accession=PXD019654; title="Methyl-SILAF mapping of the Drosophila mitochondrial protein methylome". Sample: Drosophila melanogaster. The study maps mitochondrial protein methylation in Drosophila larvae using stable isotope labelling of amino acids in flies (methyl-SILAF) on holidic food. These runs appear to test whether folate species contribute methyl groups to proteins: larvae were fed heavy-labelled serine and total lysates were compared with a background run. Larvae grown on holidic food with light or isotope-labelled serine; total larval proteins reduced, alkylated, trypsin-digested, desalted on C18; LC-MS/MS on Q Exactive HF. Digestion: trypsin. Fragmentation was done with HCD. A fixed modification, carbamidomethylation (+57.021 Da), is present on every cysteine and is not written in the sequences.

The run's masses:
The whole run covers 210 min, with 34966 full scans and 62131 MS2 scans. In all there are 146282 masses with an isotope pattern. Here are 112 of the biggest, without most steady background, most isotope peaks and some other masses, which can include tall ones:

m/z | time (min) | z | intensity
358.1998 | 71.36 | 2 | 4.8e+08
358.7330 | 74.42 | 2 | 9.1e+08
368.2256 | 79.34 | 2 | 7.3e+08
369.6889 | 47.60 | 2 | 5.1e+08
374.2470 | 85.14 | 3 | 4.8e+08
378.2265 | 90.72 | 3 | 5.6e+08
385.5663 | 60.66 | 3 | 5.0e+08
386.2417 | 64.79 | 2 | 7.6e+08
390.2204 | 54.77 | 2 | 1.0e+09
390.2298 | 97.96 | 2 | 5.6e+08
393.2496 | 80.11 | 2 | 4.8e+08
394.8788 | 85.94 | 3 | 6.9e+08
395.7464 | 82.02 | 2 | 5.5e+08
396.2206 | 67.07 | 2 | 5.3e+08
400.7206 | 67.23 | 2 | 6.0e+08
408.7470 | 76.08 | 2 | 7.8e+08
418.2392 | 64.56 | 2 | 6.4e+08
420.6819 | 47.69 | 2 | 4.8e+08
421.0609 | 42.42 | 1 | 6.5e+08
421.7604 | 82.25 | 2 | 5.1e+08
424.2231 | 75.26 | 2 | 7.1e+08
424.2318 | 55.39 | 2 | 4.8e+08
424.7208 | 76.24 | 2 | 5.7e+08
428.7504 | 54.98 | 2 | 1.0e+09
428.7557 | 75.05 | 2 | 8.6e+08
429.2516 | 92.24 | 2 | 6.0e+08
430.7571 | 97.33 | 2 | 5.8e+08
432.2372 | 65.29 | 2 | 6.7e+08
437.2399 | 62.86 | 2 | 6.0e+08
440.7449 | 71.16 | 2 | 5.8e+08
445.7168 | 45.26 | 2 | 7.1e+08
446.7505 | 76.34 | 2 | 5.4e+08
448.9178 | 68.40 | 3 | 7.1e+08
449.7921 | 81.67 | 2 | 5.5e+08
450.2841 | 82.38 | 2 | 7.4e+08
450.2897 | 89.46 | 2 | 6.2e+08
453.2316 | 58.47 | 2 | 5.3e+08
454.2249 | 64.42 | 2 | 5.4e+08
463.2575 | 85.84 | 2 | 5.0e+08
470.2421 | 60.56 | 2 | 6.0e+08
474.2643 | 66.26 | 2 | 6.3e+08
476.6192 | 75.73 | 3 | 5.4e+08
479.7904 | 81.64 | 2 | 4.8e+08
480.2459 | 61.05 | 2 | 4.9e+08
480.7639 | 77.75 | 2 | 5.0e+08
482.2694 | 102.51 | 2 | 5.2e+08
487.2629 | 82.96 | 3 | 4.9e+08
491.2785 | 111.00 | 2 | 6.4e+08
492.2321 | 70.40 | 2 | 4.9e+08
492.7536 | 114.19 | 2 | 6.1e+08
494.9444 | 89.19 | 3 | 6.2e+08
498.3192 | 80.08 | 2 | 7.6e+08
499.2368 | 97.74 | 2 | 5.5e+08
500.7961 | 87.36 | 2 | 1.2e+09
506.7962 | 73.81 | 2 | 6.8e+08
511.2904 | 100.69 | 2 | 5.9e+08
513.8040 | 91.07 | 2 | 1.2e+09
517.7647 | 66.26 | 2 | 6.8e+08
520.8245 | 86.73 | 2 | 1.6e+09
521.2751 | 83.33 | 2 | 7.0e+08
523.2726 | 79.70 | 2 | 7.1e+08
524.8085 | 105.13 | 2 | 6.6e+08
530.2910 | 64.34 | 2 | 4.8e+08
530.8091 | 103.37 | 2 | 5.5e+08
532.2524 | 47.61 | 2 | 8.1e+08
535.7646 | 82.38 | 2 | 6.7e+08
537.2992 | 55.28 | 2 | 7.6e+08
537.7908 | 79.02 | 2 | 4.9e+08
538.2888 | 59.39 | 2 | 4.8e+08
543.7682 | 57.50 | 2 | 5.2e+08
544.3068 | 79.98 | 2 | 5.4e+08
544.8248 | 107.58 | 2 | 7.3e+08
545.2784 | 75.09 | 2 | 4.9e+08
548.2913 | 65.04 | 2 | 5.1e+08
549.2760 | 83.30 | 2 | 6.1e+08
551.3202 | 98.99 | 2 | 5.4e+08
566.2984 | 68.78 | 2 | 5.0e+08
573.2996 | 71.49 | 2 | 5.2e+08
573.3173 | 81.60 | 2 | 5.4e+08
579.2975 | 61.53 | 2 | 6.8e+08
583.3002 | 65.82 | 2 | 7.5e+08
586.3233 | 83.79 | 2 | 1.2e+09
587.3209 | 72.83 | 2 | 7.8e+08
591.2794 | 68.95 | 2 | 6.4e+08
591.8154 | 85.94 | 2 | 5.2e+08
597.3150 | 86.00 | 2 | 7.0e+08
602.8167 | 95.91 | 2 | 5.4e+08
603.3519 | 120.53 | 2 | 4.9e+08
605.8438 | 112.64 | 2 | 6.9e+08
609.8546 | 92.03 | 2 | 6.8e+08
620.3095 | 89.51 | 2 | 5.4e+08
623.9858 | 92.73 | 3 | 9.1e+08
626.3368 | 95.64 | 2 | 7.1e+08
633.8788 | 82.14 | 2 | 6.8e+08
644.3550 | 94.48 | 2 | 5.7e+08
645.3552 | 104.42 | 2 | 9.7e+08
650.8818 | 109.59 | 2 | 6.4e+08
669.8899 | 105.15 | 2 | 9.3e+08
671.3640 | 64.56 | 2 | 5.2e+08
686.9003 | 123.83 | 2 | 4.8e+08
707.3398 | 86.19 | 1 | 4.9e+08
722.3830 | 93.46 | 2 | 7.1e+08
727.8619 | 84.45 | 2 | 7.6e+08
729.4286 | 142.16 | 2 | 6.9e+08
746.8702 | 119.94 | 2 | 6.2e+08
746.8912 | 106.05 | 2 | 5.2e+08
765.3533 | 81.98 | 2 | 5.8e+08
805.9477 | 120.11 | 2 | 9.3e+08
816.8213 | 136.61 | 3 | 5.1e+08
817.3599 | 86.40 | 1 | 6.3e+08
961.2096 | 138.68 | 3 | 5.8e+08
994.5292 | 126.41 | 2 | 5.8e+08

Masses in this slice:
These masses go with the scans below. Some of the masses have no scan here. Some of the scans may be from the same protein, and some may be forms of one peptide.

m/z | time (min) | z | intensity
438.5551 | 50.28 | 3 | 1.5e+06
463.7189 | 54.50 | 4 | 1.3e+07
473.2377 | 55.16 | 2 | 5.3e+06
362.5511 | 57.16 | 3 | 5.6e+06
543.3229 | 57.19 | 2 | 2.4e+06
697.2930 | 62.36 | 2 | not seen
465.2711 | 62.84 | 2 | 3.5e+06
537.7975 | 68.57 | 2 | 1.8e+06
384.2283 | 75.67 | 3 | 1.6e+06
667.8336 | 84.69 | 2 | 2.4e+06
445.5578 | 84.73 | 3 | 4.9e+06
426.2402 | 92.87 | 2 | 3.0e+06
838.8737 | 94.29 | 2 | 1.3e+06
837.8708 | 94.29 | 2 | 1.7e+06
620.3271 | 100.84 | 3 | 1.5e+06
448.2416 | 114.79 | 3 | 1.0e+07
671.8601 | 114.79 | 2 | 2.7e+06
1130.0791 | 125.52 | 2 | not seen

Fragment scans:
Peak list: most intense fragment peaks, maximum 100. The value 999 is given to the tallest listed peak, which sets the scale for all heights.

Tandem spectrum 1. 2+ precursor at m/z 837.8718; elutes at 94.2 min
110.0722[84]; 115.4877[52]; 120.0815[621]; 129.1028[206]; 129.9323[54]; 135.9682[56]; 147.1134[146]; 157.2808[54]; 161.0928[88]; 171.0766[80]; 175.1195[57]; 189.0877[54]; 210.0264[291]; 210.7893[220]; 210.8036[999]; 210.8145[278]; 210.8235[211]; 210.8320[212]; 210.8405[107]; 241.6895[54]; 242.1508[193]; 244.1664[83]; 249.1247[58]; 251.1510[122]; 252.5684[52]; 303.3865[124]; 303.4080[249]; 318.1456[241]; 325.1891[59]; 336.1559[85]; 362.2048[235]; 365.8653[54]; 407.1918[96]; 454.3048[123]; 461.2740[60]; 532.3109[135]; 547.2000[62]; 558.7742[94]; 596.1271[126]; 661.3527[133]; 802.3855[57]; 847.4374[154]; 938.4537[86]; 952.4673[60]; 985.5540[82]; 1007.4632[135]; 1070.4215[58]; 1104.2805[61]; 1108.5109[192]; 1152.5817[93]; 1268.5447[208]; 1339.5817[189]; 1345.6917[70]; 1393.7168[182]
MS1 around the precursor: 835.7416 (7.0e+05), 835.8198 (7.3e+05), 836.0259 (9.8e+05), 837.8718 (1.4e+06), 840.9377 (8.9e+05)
Annotation: 147.1134: y1, 362.2048: y3, 461.2740: y4, 532.3109: y5, 661.3527: y6, 847.4374: y7, 1007.4632: y8, 1108.5109: y9, 1268.5447: y10, 1339.5817: y11, 189.0877: b2, 336.1559: b3, 407.1918: b4, 129.1028: y1-H2O, 171.0766: b2-H2O, 318.1456: b3-H2O, 161.0928: a2, 547.2000: int. CWEA, 120.0815: immonium F
Putative peptide: STFACTCWEAVNTK
Reliability: 0.99

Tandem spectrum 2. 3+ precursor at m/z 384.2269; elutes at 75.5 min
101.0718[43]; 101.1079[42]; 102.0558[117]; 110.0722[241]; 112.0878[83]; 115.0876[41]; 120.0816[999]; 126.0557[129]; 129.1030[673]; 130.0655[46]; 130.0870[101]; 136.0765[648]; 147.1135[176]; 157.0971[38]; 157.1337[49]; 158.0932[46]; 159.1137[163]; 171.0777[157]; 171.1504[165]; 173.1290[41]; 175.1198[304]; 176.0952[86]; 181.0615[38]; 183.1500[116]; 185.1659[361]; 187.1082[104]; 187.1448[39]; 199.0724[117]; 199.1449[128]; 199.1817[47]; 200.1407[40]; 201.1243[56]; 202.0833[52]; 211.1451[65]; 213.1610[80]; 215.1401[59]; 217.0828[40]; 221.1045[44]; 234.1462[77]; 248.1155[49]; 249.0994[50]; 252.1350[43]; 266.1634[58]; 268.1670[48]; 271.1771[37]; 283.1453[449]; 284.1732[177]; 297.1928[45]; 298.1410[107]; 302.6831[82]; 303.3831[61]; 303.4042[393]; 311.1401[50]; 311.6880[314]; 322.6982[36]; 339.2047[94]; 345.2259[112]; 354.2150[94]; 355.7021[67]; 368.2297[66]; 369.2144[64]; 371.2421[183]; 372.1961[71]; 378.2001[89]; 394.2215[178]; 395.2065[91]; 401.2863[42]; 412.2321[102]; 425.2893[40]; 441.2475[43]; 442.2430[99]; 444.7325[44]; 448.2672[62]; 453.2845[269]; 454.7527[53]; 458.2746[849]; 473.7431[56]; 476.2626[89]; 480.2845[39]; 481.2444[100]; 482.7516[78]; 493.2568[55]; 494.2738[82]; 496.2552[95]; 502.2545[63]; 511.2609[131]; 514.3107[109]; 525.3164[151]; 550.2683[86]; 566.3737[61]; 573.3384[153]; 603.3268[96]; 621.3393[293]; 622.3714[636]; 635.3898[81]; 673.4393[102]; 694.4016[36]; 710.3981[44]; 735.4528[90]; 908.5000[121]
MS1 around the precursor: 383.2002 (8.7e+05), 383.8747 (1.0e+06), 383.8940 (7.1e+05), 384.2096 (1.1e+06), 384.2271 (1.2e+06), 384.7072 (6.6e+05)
Annotation: 147.1135: y1, 284.1732: y2, 412.2321: y3, 525.3164: y4, 622.3714: y5, 311.6880: y5(2+), 735.4528: y6, 368.2297: y6(2+), 217.0828: b2, 129.1030: y1-H2O, 130.0870: y1-NH3, 266.1634: y2-H2O, 394.2215: y3-H2O, 395.2065: y3-NH3, 199.0724: b2-H2O, 298.1410: b3-H2O, 102.0558: a1, 101.0718: immonium Q, 101.1079: immonium K, 110.0722: immonium H
Putative peptide: ESVVLPIQHK via the M+1 peak
Reliability: 0.99

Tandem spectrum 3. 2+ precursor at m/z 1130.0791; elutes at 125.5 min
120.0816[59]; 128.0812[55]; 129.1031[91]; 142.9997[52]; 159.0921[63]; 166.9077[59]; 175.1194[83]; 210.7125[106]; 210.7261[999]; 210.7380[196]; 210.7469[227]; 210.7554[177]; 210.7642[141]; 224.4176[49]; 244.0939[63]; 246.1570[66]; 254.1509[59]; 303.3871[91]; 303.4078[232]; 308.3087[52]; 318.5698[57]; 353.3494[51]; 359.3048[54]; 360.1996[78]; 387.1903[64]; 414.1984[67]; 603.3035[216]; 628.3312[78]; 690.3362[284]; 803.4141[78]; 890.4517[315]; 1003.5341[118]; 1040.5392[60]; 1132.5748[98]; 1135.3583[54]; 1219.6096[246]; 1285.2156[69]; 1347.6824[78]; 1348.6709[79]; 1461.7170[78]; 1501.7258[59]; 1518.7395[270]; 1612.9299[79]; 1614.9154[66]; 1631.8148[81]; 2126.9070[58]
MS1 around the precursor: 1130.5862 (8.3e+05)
Annotation: none
Putative peptide: no reliable match

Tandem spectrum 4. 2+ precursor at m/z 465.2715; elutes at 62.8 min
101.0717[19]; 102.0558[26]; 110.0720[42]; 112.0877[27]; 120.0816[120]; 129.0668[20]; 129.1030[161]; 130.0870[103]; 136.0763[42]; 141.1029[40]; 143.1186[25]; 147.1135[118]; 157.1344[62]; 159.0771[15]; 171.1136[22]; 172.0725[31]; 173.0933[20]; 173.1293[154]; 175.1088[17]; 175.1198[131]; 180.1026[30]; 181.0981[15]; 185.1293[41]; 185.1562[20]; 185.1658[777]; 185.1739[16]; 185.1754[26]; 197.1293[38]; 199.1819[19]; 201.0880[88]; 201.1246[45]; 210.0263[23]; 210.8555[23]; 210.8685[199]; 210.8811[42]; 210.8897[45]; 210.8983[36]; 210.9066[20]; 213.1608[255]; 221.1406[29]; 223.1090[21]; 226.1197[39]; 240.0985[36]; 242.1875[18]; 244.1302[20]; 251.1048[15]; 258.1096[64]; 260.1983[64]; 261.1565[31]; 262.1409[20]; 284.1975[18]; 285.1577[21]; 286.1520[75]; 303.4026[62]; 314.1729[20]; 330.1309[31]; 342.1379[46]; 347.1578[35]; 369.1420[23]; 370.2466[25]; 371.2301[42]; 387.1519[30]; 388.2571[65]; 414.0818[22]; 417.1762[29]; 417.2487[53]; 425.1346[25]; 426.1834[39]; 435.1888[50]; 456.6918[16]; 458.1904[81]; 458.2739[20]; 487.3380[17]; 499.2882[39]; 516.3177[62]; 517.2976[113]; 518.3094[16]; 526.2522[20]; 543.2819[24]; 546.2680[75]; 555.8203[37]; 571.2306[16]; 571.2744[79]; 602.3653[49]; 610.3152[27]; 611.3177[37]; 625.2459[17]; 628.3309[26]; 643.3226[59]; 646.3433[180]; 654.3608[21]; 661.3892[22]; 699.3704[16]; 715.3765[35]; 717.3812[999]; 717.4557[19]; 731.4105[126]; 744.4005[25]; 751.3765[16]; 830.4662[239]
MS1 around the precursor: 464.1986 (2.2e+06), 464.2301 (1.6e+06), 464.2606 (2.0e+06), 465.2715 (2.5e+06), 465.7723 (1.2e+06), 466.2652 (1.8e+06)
Annotation: 147.1135: y1, 260.1983: y2, 388.2571: y3, 517.2976: y4, 646.3433: y5, 717.3812: y6, 830.4662: y7, 213.1608: b2, 284.1975: b3, 129.1030: y1-H2O, 130.0870: y1-NH3, 242.1875: y2-H2O, 370.2466: y3-H2O, 371.2301: y3-NH3, 499.2882: y4-H2O, 628.3309: y5-H2O, 699.3704: y6-H2O, 185.1658: a2, 157.1344: int. LA-CO, 173.0933: int. AE-CO, 185.1293: int. LA, 201.0880: int. AE, 240.0985: int. EQ-H2O, 258.1096: int. EQ, 314.1729: int. LAE, 330.1309: int. AEE, 369.1420: int. EEQ-H2O, 387.1519: int. EEQ, 458.1904: int. AEEQ, 101.0717: immonium Q, 102.0558: immonium E
Putative peptide: VLAEEQLK
Reliability: 0.99

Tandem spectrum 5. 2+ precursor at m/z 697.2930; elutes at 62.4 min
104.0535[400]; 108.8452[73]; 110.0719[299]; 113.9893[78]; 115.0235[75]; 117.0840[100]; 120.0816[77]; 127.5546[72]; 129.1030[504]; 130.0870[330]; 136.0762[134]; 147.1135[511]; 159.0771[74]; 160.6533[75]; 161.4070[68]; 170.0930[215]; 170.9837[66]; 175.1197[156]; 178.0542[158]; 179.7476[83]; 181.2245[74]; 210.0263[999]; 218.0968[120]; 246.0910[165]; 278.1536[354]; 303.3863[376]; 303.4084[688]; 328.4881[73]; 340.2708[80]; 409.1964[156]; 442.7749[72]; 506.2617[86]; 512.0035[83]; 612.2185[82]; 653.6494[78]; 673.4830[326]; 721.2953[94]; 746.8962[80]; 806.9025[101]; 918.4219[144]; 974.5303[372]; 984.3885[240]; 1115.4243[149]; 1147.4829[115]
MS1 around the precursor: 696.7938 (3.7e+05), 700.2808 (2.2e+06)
Annotation: 147.1135: y1, 278.1536: y2, 409.1964: y3, 918.4219: y8, 1147.4829: y10, 246.0910: b2, 612.2185: b5, 984.3885: b9, 1115.4243: b10, 129.1030: y1-H2O, 130.0870: y1-NH3, 218.0968: a2, 104.0535: immonium M, 110.0719: immonium H
Putative peptide: NMNDHEATAMMK via the M+1 peak
Reliability: 0.99

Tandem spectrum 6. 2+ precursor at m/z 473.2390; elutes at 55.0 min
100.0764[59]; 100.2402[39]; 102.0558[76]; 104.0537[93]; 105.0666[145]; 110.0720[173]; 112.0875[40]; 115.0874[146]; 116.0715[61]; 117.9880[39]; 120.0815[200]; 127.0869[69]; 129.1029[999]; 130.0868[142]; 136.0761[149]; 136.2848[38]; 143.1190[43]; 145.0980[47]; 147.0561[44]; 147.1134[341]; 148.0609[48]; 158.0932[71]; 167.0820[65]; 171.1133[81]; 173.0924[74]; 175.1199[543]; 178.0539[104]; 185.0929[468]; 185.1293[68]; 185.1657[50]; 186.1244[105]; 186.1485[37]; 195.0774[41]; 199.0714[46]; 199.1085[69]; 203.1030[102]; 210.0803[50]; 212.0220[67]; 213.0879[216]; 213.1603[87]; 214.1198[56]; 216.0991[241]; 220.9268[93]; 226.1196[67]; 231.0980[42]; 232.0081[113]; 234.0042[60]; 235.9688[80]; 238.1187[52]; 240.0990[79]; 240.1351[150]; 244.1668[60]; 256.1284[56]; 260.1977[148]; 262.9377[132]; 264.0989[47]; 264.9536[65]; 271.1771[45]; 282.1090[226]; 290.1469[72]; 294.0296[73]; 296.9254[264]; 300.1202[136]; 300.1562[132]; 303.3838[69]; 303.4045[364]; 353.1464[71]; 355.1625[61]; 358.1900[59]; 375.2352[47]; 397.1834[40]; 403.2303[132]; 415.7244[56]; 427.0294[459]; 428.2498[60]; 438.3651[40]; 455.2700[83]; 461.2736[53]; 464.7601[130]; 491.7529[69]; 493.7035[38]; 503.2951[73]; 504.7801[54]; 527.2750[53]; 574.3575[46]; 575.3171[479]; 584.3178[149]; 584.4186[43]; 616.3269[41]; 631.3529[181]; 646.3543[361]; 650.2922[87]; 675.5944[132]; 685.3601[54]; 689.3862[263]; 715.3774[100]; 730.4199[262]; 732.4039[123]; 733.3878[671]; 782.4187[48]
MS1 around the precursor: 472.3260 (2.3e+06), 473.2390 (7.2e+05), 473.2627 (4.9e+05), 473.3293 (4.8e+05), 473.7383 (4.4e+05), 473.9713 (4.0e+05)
Annotation: 175.1199: y1, 290.1469: y2, 403.2303: y3, 575.3171: y5, 646.3543: y6, 733.3878: y7, 415.7244: y8(2+), 213.0879: b2, 300.1202: b3, 158.0932: y1-NH3, 715.3774: y7-H2O, 358.1900: y7-H2O(2+), 195.0774: b2-H2O, 282.1090: b3-H2O, 353.1464: b4-H2O, 185.0929: a2, 238.1187: int. PSA-H2O, 256.1284: int. PSA, 300.1562: int. ALD, 112.0875: immonium R-NH3
Putative peptide: DPSATALDR
Reliability: 0.99

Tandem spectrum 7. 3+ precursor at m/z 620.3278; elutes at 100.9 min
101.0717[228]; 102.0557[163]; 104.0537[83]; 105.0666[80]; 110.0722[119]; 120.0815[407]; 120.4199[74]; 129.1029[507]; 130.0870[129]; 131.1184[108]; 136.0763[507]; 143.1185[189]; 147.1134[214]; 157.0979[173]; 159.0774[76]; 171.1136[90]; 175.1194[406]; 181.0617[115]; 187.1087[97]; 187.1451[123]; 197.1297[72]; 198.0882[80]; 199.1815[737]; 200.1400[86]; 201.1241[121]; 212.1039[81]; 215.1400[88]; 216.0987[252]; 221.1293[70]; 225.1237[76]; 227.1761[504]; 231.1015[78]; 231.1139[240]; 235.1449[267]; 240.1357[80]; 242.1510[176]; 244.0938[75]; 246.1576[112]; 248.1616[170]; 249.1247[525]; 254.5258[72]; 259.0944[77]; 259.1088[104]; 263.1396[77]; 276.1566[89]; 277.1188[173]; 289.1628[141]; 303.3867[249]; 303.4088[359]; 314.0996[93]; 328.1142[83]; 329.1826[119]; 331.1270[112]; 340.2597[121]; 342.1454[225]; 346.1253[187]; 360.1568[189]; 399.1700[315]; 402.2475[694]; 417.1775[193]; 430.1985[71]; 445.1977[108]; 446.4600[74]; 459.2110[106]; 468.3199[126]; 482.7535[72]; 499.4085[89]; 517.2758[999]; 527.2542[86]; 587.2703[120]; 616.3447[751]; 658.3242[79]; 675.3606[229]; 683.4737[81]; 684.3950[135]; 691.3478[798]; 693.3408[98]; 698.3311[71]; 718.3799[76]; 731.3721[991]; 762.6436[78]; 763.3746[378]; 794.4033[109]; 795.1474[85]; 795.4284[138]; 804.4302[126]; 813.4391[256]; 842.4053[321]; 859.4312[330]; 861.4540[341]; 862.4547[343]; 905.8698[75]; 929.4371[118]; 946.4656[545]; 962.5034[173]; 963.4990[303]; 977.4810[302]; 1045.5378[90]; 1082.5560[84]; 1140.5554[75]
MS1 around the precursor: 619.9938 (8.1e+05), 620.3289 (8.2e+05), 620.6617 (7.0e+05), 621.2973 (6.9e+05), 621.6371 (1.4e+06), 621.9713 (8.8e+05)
Annotation: 175.1194: y1, 289.1628: y2, 402.2475: y3, 517.2758: y4, 616.3447: y5, 731.3721: y6, 859.4312: y7, 946.4656: y8, 1045.5378: y9, 227.1761: b2, 340.2597: b3, 468.3199: b4, 684.3950: b6, 813.4391: b7, 842.4053: y7-NH3, 929.4371: y8-NH3, 795.4284: b7-H2O, 199.1815: a2, 328.1142: int. SEE-H2O, 329.1826: int. LQS, 331.1270: int. SQD, 346.1253: int. SEE, 430.1985: int. VSQD, 445.1977: int. SEEV, 101.0717: immonium Q, 102.0557: immonium E
Putative peptide: LILQSEEVSQDVDLNR via the M+1 peak
Reliability: 0.99

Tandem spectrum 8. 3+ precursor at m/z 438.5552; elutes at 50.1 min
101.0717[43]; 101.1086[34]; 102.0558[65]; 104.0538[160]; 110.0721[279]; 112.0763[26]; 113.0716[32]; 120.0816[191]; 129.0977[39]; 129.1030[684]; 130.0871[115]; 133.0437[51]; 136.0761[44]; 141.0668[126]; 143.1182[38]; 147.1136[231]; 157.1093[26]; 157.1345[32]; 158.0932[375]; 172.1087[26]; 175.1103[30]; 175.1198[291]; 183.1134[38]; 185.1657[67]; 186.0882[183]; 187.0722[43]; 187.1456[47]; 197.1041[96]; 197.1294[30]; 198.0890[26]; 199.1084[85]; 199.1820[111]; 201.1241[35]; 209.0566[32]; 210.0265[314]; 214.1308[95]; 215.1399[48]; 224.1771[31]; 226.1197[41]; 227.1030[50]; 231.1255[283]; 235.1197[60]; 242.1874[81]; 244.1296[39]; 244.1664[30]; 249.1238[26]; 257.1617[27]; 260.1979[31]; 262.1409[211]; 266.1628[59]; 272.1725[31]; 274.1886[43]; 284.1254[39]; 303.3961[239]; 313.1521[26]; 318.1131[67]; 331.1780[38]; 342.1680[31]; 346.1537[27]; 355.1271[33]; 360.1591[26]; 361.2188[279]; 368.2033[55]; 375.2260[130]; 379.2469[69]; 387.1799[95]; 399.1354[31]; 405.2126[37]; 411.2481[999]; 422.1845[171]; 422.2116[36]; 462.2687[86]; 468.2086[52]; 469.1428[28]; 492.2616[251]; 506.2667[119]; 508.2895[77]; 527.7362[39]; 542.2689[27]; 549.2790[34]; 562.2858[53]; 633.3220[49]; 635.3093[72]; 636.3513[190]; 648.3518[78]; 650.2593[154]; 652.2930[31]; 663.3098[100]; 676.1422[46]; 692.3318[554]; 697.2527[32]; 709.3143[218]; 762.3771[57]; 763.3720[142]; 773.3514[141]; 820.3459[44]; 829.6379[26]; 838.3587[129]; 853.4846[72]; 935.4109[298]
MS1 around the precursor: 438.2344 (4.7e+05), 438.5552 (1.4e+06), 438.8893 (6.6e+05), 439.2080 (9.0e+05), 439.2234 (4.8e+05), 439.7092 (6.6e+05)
Annotation: 175.1198: y1, 274.1886: y2, 361.2188: y3, 492.2616: y4, 652.2930: y5, 709.3143: y6, 838.3587: y7, 935.4109: y8, 468.2086: y8(2+), 242.1874: b2, 379.2469: b3, 157.1093: y1-H2O, 158.0932: y1-NH3, 257.1617: y2-NH3, 172.1087: y3-H2O(2+), 346.1537: y6-H2O(2+), 820.3459: y7-H2O, 527.7362: y9-H2O(2+), 224.1771: b2-H2O, 284.1254: int. PEG, 101.1086: immonium K, 102.0558: immonium E, 104.0538: immonium M, 110.0721: immonium H, 133.0437: immonium C(cam)
Putative peptide: LKHPEGCMSVR
Reliability: 0.98
Likely co-fragmented peptide: NAGEMIDK, 2+, precursor 439.21. Ions: 147.1136: y1, 186.0882: b2, 262.1409: y2, 375.2260: y3, 506.2667: y4, 635.3093: y5, 692.3318: y6, 763.3720: y7

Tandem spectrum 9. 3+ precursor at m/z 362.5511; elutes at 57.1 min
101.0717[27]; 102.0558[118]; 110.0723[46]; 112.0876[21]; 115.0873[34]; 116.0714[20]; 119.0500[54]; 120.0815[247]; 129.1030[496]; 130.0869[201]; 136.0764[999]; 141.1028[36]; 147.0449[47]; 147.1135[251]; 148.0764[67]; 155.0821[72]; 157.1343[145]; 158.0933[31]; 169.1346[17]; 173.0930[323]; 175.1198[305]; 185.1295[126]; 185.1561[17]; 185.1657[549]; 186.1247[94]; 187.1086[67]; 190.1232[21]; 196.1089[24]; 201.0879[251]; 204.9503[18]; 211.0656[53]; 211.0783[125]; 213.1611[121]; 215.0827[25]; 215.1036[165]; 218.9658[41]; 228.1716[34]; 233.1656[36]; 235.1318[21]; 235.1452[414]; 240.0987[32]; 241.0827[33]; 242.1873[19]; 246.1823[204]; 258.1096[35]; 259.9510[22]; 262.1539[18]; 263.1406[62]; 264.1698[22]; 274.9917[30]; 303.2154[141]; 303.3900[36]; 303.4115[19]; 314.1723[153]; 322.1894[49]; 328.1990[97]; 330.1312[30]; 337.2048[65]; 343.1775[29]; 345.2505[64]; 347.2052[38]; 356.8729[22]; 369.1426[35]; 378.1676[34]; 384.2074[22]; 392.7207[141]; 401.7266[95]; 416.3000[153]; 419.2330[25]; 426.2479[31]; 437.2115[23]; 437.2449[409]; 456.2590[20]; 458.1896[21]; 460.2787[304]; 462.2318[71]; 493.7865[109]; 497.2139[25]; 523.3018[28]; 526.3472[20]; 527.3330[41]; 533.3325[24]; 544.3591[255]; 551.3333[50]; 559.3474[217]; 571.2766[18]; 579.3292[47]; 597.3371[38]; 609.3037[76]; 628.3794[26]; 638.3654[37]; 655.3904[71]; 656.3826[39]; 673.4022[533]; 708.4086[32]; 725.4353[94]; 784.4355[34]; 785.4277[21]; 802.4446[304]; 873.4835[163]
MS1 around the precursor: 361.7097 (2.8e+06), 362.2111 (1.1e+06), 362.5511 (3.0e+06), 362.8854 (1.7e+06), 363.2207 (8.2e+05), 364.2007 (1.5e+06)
Compared with scan 4, this peptide measures about 156.10 Da heavier. Recurring here: that scan's b2. Moved by the same mass: scan 4's y1 to 303.2154 (y2 here), y2 to 416.3000 (y3 here), y3 to 544.3591 (y4 here), y4 to 673.4022 (y5 here), y5 to 802.4446 (y6 here).
Annotation: 175.1198: y1, 303.2154: y2, 416.3000: y3, 544.3591: y4, 673.4022: y5, 337.2048: y5(2+), 802.4446: y6, 401.7266: y6(2+), 873.4835: y7, 437.2449: y7(2+), 493.7865: y8(2+), 213.1611: b2, 158.0933: y1-NH3, 526.3472: y4-H2O, 527.3330: y4-NH3, 264.1698: y4-NH3(2+), 655.3904: y5-H2O, 328.1990: y5-H2O(2+), 784.4355: y6-H2O, 392.7207: y6-H2O(2+), 185.1657: a2, 356.8729: precursor-NH3(3+), 314.1723: int. LAE, 330.1312: int. AEE, 458.1896: int. AEEQ, 101.0717: immonium Q, 102.0558: immonium E, 112.0876: immonium R-NH3
Putative peptide: VLAEEQLKR
Reliability: 0.99

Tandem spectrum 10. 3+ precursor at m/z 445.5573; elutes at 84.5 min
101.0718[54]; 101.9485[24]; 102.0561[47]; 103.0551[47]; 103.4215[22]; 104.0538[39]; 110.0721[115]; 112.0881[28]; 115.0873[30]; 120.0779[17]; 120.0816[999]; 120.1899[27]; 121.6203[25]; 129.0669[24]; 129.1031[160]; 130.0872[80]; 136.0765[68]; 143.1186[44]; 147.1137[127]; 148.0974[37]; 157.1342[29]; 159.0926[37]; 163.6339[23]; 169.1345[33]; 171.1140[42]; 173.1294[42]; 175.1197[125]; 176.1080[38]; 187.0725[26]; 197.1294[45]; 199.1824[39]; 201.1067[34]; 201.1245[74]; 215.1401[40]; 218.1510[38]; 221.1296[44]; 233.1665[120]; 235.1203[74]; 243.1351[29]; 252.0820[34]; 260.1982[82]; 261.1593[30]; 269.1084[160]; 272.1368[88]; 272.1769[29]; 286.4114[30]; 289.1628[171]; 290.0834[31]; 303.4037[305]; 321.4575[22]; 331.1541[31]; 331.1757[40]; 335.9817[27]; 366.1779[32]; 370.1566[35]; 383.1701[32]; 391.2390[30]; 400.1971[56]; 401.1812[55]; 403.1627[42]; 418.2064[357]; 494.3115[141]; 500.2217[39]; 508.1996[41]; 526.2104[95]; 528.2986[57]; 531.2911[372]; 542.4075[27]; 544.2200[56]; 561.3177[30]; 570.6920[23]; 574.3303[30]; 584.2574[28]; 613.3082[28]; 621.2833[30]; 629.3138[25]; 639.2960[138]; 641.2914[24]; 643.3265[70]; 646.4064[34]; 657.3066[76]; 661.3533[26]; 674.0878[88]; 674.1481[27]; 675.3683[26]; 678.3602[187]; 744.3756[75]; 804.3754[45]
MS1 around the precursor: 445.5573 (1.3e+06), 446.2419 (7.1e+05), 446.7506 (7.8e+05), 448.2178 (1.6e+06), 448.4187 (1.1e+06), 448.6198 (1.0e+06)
Annotation: 175.1197: y1, 289.1628: y2, 418.2064: y3, 531.2911: y4, 678.3602: y5, 269.1084: b2, 370.1566: b3, 544.2200: b5, 657.3066: b6, 804.3754: b7, 272.1368: y2-NH3, 400.1971: y3-H2O, 401.1812: y3-NH3, 526.2104: b5-H2O, 639.2960: b6-H2O, 629.3138: a6, 173.1294: int. SL-CO, 201.1245: int. SL, 215.1401: int. LE-CO, 233.1665: int. LF-CO, 243.1351: int. LE, 261.1593: int. LF, 102.0561: immonium E, 104.0538: immonium M, 110.0721: immonium H, 112.0881: immonium R-NH3, 120.0816: immonium F
Putative peptide: MHTSSLFLENR
Reliability: 0.99

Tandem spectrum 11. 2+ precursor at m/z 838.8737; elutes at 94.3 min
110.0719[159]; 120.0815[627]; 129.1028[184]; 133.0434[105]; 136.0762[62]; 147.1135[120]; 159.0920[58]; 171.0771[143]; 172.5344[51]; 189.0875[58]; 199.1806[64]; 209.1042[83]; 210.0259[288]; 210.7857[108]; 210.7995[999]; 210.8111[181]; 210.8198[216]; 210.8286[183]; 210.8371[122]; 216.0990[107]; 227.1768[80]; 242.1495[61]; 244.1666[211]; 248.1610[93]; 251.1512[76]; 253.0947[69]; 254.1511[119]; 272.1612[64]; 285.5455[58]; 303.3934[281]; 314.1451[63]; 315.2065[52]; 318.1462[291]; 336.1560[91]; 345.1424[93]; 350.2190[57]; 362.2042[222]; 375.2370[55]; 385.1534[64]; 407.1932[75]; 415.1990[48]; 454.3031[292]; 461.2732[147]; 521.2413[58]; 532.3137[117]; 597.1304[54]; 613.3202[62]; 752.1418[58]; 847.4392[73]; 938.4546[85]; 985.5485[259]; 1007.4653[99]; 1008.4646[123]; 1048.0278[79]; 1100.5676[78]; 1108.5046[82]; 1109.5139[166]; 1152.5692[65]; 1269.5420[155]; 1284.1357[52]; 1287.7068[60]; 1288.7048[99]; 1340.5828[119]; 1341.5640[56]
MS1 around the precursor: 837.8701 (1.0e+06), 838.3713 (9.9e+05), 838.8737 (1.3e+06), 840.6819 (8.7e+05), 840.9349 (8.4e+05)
Annotation: 147.1135: y1, 248.1610: y2, 362.2042: y3, 461.2732: y4, 532.3137: y5, 847.4392: y7, 1007.4653: y8, 1108.5046: y9, 189.0875: b2, 336.1560: b3, 407.1932: b4, 129.1028: y1-H2O, 171.0771: b2-H2O, 318.1462: b3-H2O, 120.0815: immonium F, 133.0434: immonium C(cam), 159.0920: immonium W, 1008.4646: y8 13C, 1109.5139: y9 13C
Putative peptide: STFACTCWEAVNTK via the M+2 peak
Reliability: 0.99

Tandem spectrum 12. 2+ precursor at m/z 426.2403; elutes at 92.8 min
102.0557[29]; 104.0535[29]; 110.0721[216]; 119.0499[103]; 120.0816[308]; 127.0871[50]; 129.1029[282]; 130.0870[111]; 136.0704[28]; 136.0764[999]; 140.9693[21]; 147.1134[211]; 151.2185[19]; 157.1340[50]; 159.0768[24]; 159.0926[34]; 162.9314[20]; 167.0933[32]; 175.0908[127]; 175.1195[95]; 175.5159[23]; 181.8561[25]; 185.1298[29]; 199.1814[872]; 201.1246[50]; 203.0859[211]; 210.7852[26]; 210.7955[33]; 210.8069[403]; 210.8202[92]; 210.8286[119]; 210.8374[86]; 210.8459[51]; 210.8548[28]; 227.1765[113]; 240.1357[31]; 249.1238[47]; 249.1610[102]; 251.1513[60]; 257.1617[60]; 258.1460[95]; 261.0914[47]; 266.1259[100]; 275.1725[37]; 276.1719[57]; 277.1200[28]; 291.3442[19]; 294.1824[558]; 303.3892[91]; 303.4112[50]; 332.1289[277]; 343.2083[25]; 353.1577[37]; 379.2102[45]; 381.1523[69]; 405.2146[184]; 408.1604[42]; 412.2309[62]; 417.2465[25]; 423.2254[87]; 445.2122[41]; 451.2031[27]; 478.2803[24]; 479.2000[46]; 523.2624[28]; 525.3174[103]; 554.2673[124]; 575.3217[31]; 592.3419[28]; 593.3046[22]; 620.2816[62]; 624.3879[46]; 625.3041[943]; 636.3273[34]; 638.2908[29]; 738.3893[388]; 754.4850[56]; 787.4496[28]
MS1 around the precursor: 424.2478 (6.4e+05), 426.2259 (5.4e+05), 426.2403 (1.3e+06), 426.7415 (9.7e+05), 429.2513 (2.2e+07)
Annotation: 147.1134: y1, 294.1824: y2, 423.2254: y3, 554.2673: y4, 625.3041: y5, 738.3893: y6, 227.1765: b2, 129.1029: y1-H2O, 130.0870: y1-NH3, 276.1719: y2-H2O, 405.2146: y3-H2O, 199.1814: a2, 157.1340: int. IA-CO, 175.0908: int. AM-CO, 185.1298: int. IA, 203.0859: int. AM, 249.1238: int. EF-CO, 261.0914: int. ME, 277.1200: int. EF, 332.1289: int. AME, 408.1604: int. MEF, 445.2122: int. IAME, 479.2000: int. AMEF, 102.0557: immonium E, 104.0535: immonium M, 120.0816: immonium F
Putative peptide: IIAMEFK
Reliability: 0.99

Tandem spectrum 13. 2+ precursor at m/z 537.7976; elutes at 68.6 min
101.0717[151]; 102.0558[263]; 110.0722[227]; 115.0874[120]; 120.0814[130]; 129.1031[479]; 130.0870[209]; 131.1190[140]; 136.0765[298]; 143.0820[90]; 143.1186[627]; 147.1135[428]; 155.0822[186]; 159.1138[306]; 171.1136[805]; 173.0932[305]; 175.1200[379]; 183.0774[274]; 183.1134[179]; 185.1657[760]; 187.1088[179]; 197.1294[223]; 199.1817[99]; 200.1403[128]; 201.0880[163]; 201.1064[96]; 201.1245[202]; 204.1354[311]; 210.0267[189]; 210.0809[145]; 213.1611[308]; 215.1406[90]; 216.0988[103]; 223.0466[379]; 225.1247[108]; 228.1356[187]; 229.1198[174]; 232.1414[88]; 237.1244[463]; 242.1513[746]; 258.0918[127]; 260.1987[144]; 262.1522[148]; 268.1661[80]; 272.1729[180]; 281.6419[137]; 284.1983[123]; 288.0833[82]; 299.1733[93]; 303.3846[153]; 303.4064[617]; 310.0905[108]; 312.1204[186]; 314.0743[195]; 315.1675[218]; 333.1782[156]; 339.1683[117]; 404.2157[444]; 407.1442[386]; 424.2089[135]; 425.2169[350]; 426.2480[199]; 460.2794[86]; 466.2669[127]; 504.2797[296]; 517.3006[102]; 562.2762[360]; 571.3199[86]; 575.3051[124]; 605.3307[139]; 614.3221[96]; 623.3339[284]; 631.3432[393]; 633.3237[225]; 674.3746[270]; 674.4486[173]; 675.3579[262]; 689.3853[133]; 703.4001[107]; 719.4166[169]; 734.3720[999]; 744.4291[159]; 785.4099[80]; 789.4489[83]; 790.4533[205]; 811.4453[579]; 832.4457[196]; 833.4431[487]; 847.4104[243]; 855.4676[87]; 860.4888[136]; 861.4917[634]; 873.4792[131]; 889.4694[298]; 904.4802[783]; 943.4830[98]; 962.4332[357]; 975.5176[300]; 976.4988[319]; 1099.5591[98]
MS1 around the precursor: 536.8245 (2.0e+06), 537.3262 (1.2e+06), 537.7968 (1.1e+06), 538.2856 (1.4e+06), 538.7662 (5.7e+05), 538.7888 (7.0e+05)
Annotation: 175.1200: y1, 504.2797: y4, 633.3237: y5, 734.3720: y6, 833.4431: y7, 904.4802: y8, 975.5176: y9, 171.1136: b2, 242.1513: b3, 143.1186: a2, 102.0558: immonium E
Putative peptide: VAAVTESLER
Reliability: 0.99
Likely co-fragmented peptide: EAEINIAEGK, 2+, precursor 537.28. Ions: 147.1135: y1, 201.0880: b2, 204.1354: y2, 333.1782: y3, 404.2157: y4, 517.3006: y5, 631.3432: y6, 744.4291: y7

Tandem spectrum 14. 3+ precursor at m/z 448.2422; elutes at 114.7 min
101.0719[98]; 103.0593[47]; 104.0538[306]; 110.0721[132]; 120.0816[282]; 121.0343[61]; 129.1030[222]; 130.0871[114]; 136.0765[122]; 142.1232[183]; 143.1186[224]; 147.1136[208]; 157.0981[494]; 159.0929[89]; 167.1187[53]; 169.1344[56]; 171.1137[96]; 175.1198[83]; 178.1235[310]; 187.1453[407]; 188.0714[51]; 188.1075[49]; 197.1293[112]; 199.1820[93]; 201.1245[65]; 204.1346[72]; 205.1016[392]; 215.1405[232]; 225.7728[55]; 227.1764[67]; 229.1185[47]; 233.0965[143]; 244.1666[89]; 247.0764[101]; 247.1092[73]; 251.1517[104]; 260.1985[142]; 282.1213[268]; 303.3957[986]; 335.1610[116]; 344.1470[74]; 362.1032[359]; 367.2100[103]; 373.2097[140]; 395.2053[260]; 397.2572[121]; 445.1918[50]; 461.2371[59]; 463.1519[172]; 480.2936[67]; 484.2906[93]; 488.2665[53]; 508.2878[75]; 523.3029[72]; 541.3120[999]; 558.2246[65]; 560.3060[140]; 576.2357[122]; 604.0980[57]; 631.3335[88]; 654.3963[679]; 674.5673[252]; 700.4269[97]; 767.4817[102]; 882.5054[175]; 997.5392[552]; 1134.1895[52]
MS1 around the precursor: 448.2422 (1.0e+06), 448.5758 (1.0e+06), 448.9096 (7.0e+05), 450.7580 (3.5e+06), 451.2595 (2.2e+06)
Annotation: 147.1136: y1, 260.1985: y2, 397.2572: y3, 484.2906: y4, 541.3120: y5, 654.3963: y6, 767.4817: y7, 882.5054: y8, 997.5392: y9, 215.1405: b2, 576.2357: b5, 129.1030: y1-H2O, 130.0871: y1-NH3, 523.3029: y5-H2O, 197.1293: b2-H2O, 558.2246: b5-H2O, 187.1453: a2, 282.1213: int. GSH, 344.1470: int. DDL, 362.1032: int. MDD, 395.2053: int. LGSH, 463.1519: int. TMDD, 104.0538: immonium M, 110.0721: immonium H
Putative peptide: ITMDDLLGSHLK
Reliability: 0.99

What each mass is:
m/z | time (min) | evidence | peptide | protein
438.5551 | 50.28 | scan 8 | LKHPEGCMSVR | Peptide deformylase (Q9VGY2)
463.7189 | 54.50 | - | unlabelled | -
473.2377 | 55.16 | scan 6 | DPSATALDR | nmd
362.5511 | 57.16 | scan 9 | VLAEEQLKR | nmd
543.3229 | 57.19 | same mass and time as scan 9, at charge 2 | VLAEEQLKR | nmd
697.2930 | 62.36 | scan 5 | NMNDHEATAMMK via the M+1 peak | nmd
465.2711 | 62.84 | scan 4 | VLAEEQLK | nmd
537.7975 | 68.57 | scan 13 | VAAVTESLER | Phospholipid-transporting ATPase (Q9VK06)
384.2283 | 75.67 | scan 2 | ESVVLPIQHK via the M+1 peak | nmd
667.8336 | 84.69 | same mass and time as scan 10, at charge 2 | MHTSSLFLENR | nmd
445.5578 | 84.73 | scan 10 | MHTSSLFLENR | nmd
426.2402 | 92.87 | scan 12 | IIAMEFK | Peptide deformylase (Q9VGY2)
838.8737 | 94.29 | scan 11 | STFACTCWEAVNTK via the M+2 peak | Peptide deformylase (Q9VGY2)
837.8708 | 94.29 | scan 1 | STFACTCWEAVNTK | Peptide deformylase (Q9VGY2)
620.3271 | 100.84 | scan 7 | LILQSEEVSQDVDLNR via the M+1 peak | nmd
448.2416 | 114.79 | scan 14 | ITMDDLLGSHLK | nmd
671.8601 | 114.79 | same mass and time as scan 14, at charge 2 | ITMDDLLGSHLK | nmd
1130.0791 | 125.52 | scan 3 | unlabelled | -

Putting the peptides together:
- Scans 1, 8, 11 and 12: 3 peptides of Peptide deformylase (CG6482, Q9VGY2). These scans cover residues 106-112, 150-160 and 215-228 of its 238 residues.
- Scans 2, 4, 5, 6, 7, 9, 10 and 14: 8 peptides of GH08677p (nmd, Q9VL02). These scans cover residues 53-61, 111-120, 208-219, 277-292, 325-333, 338-349 and 355-365 of its 369 residues.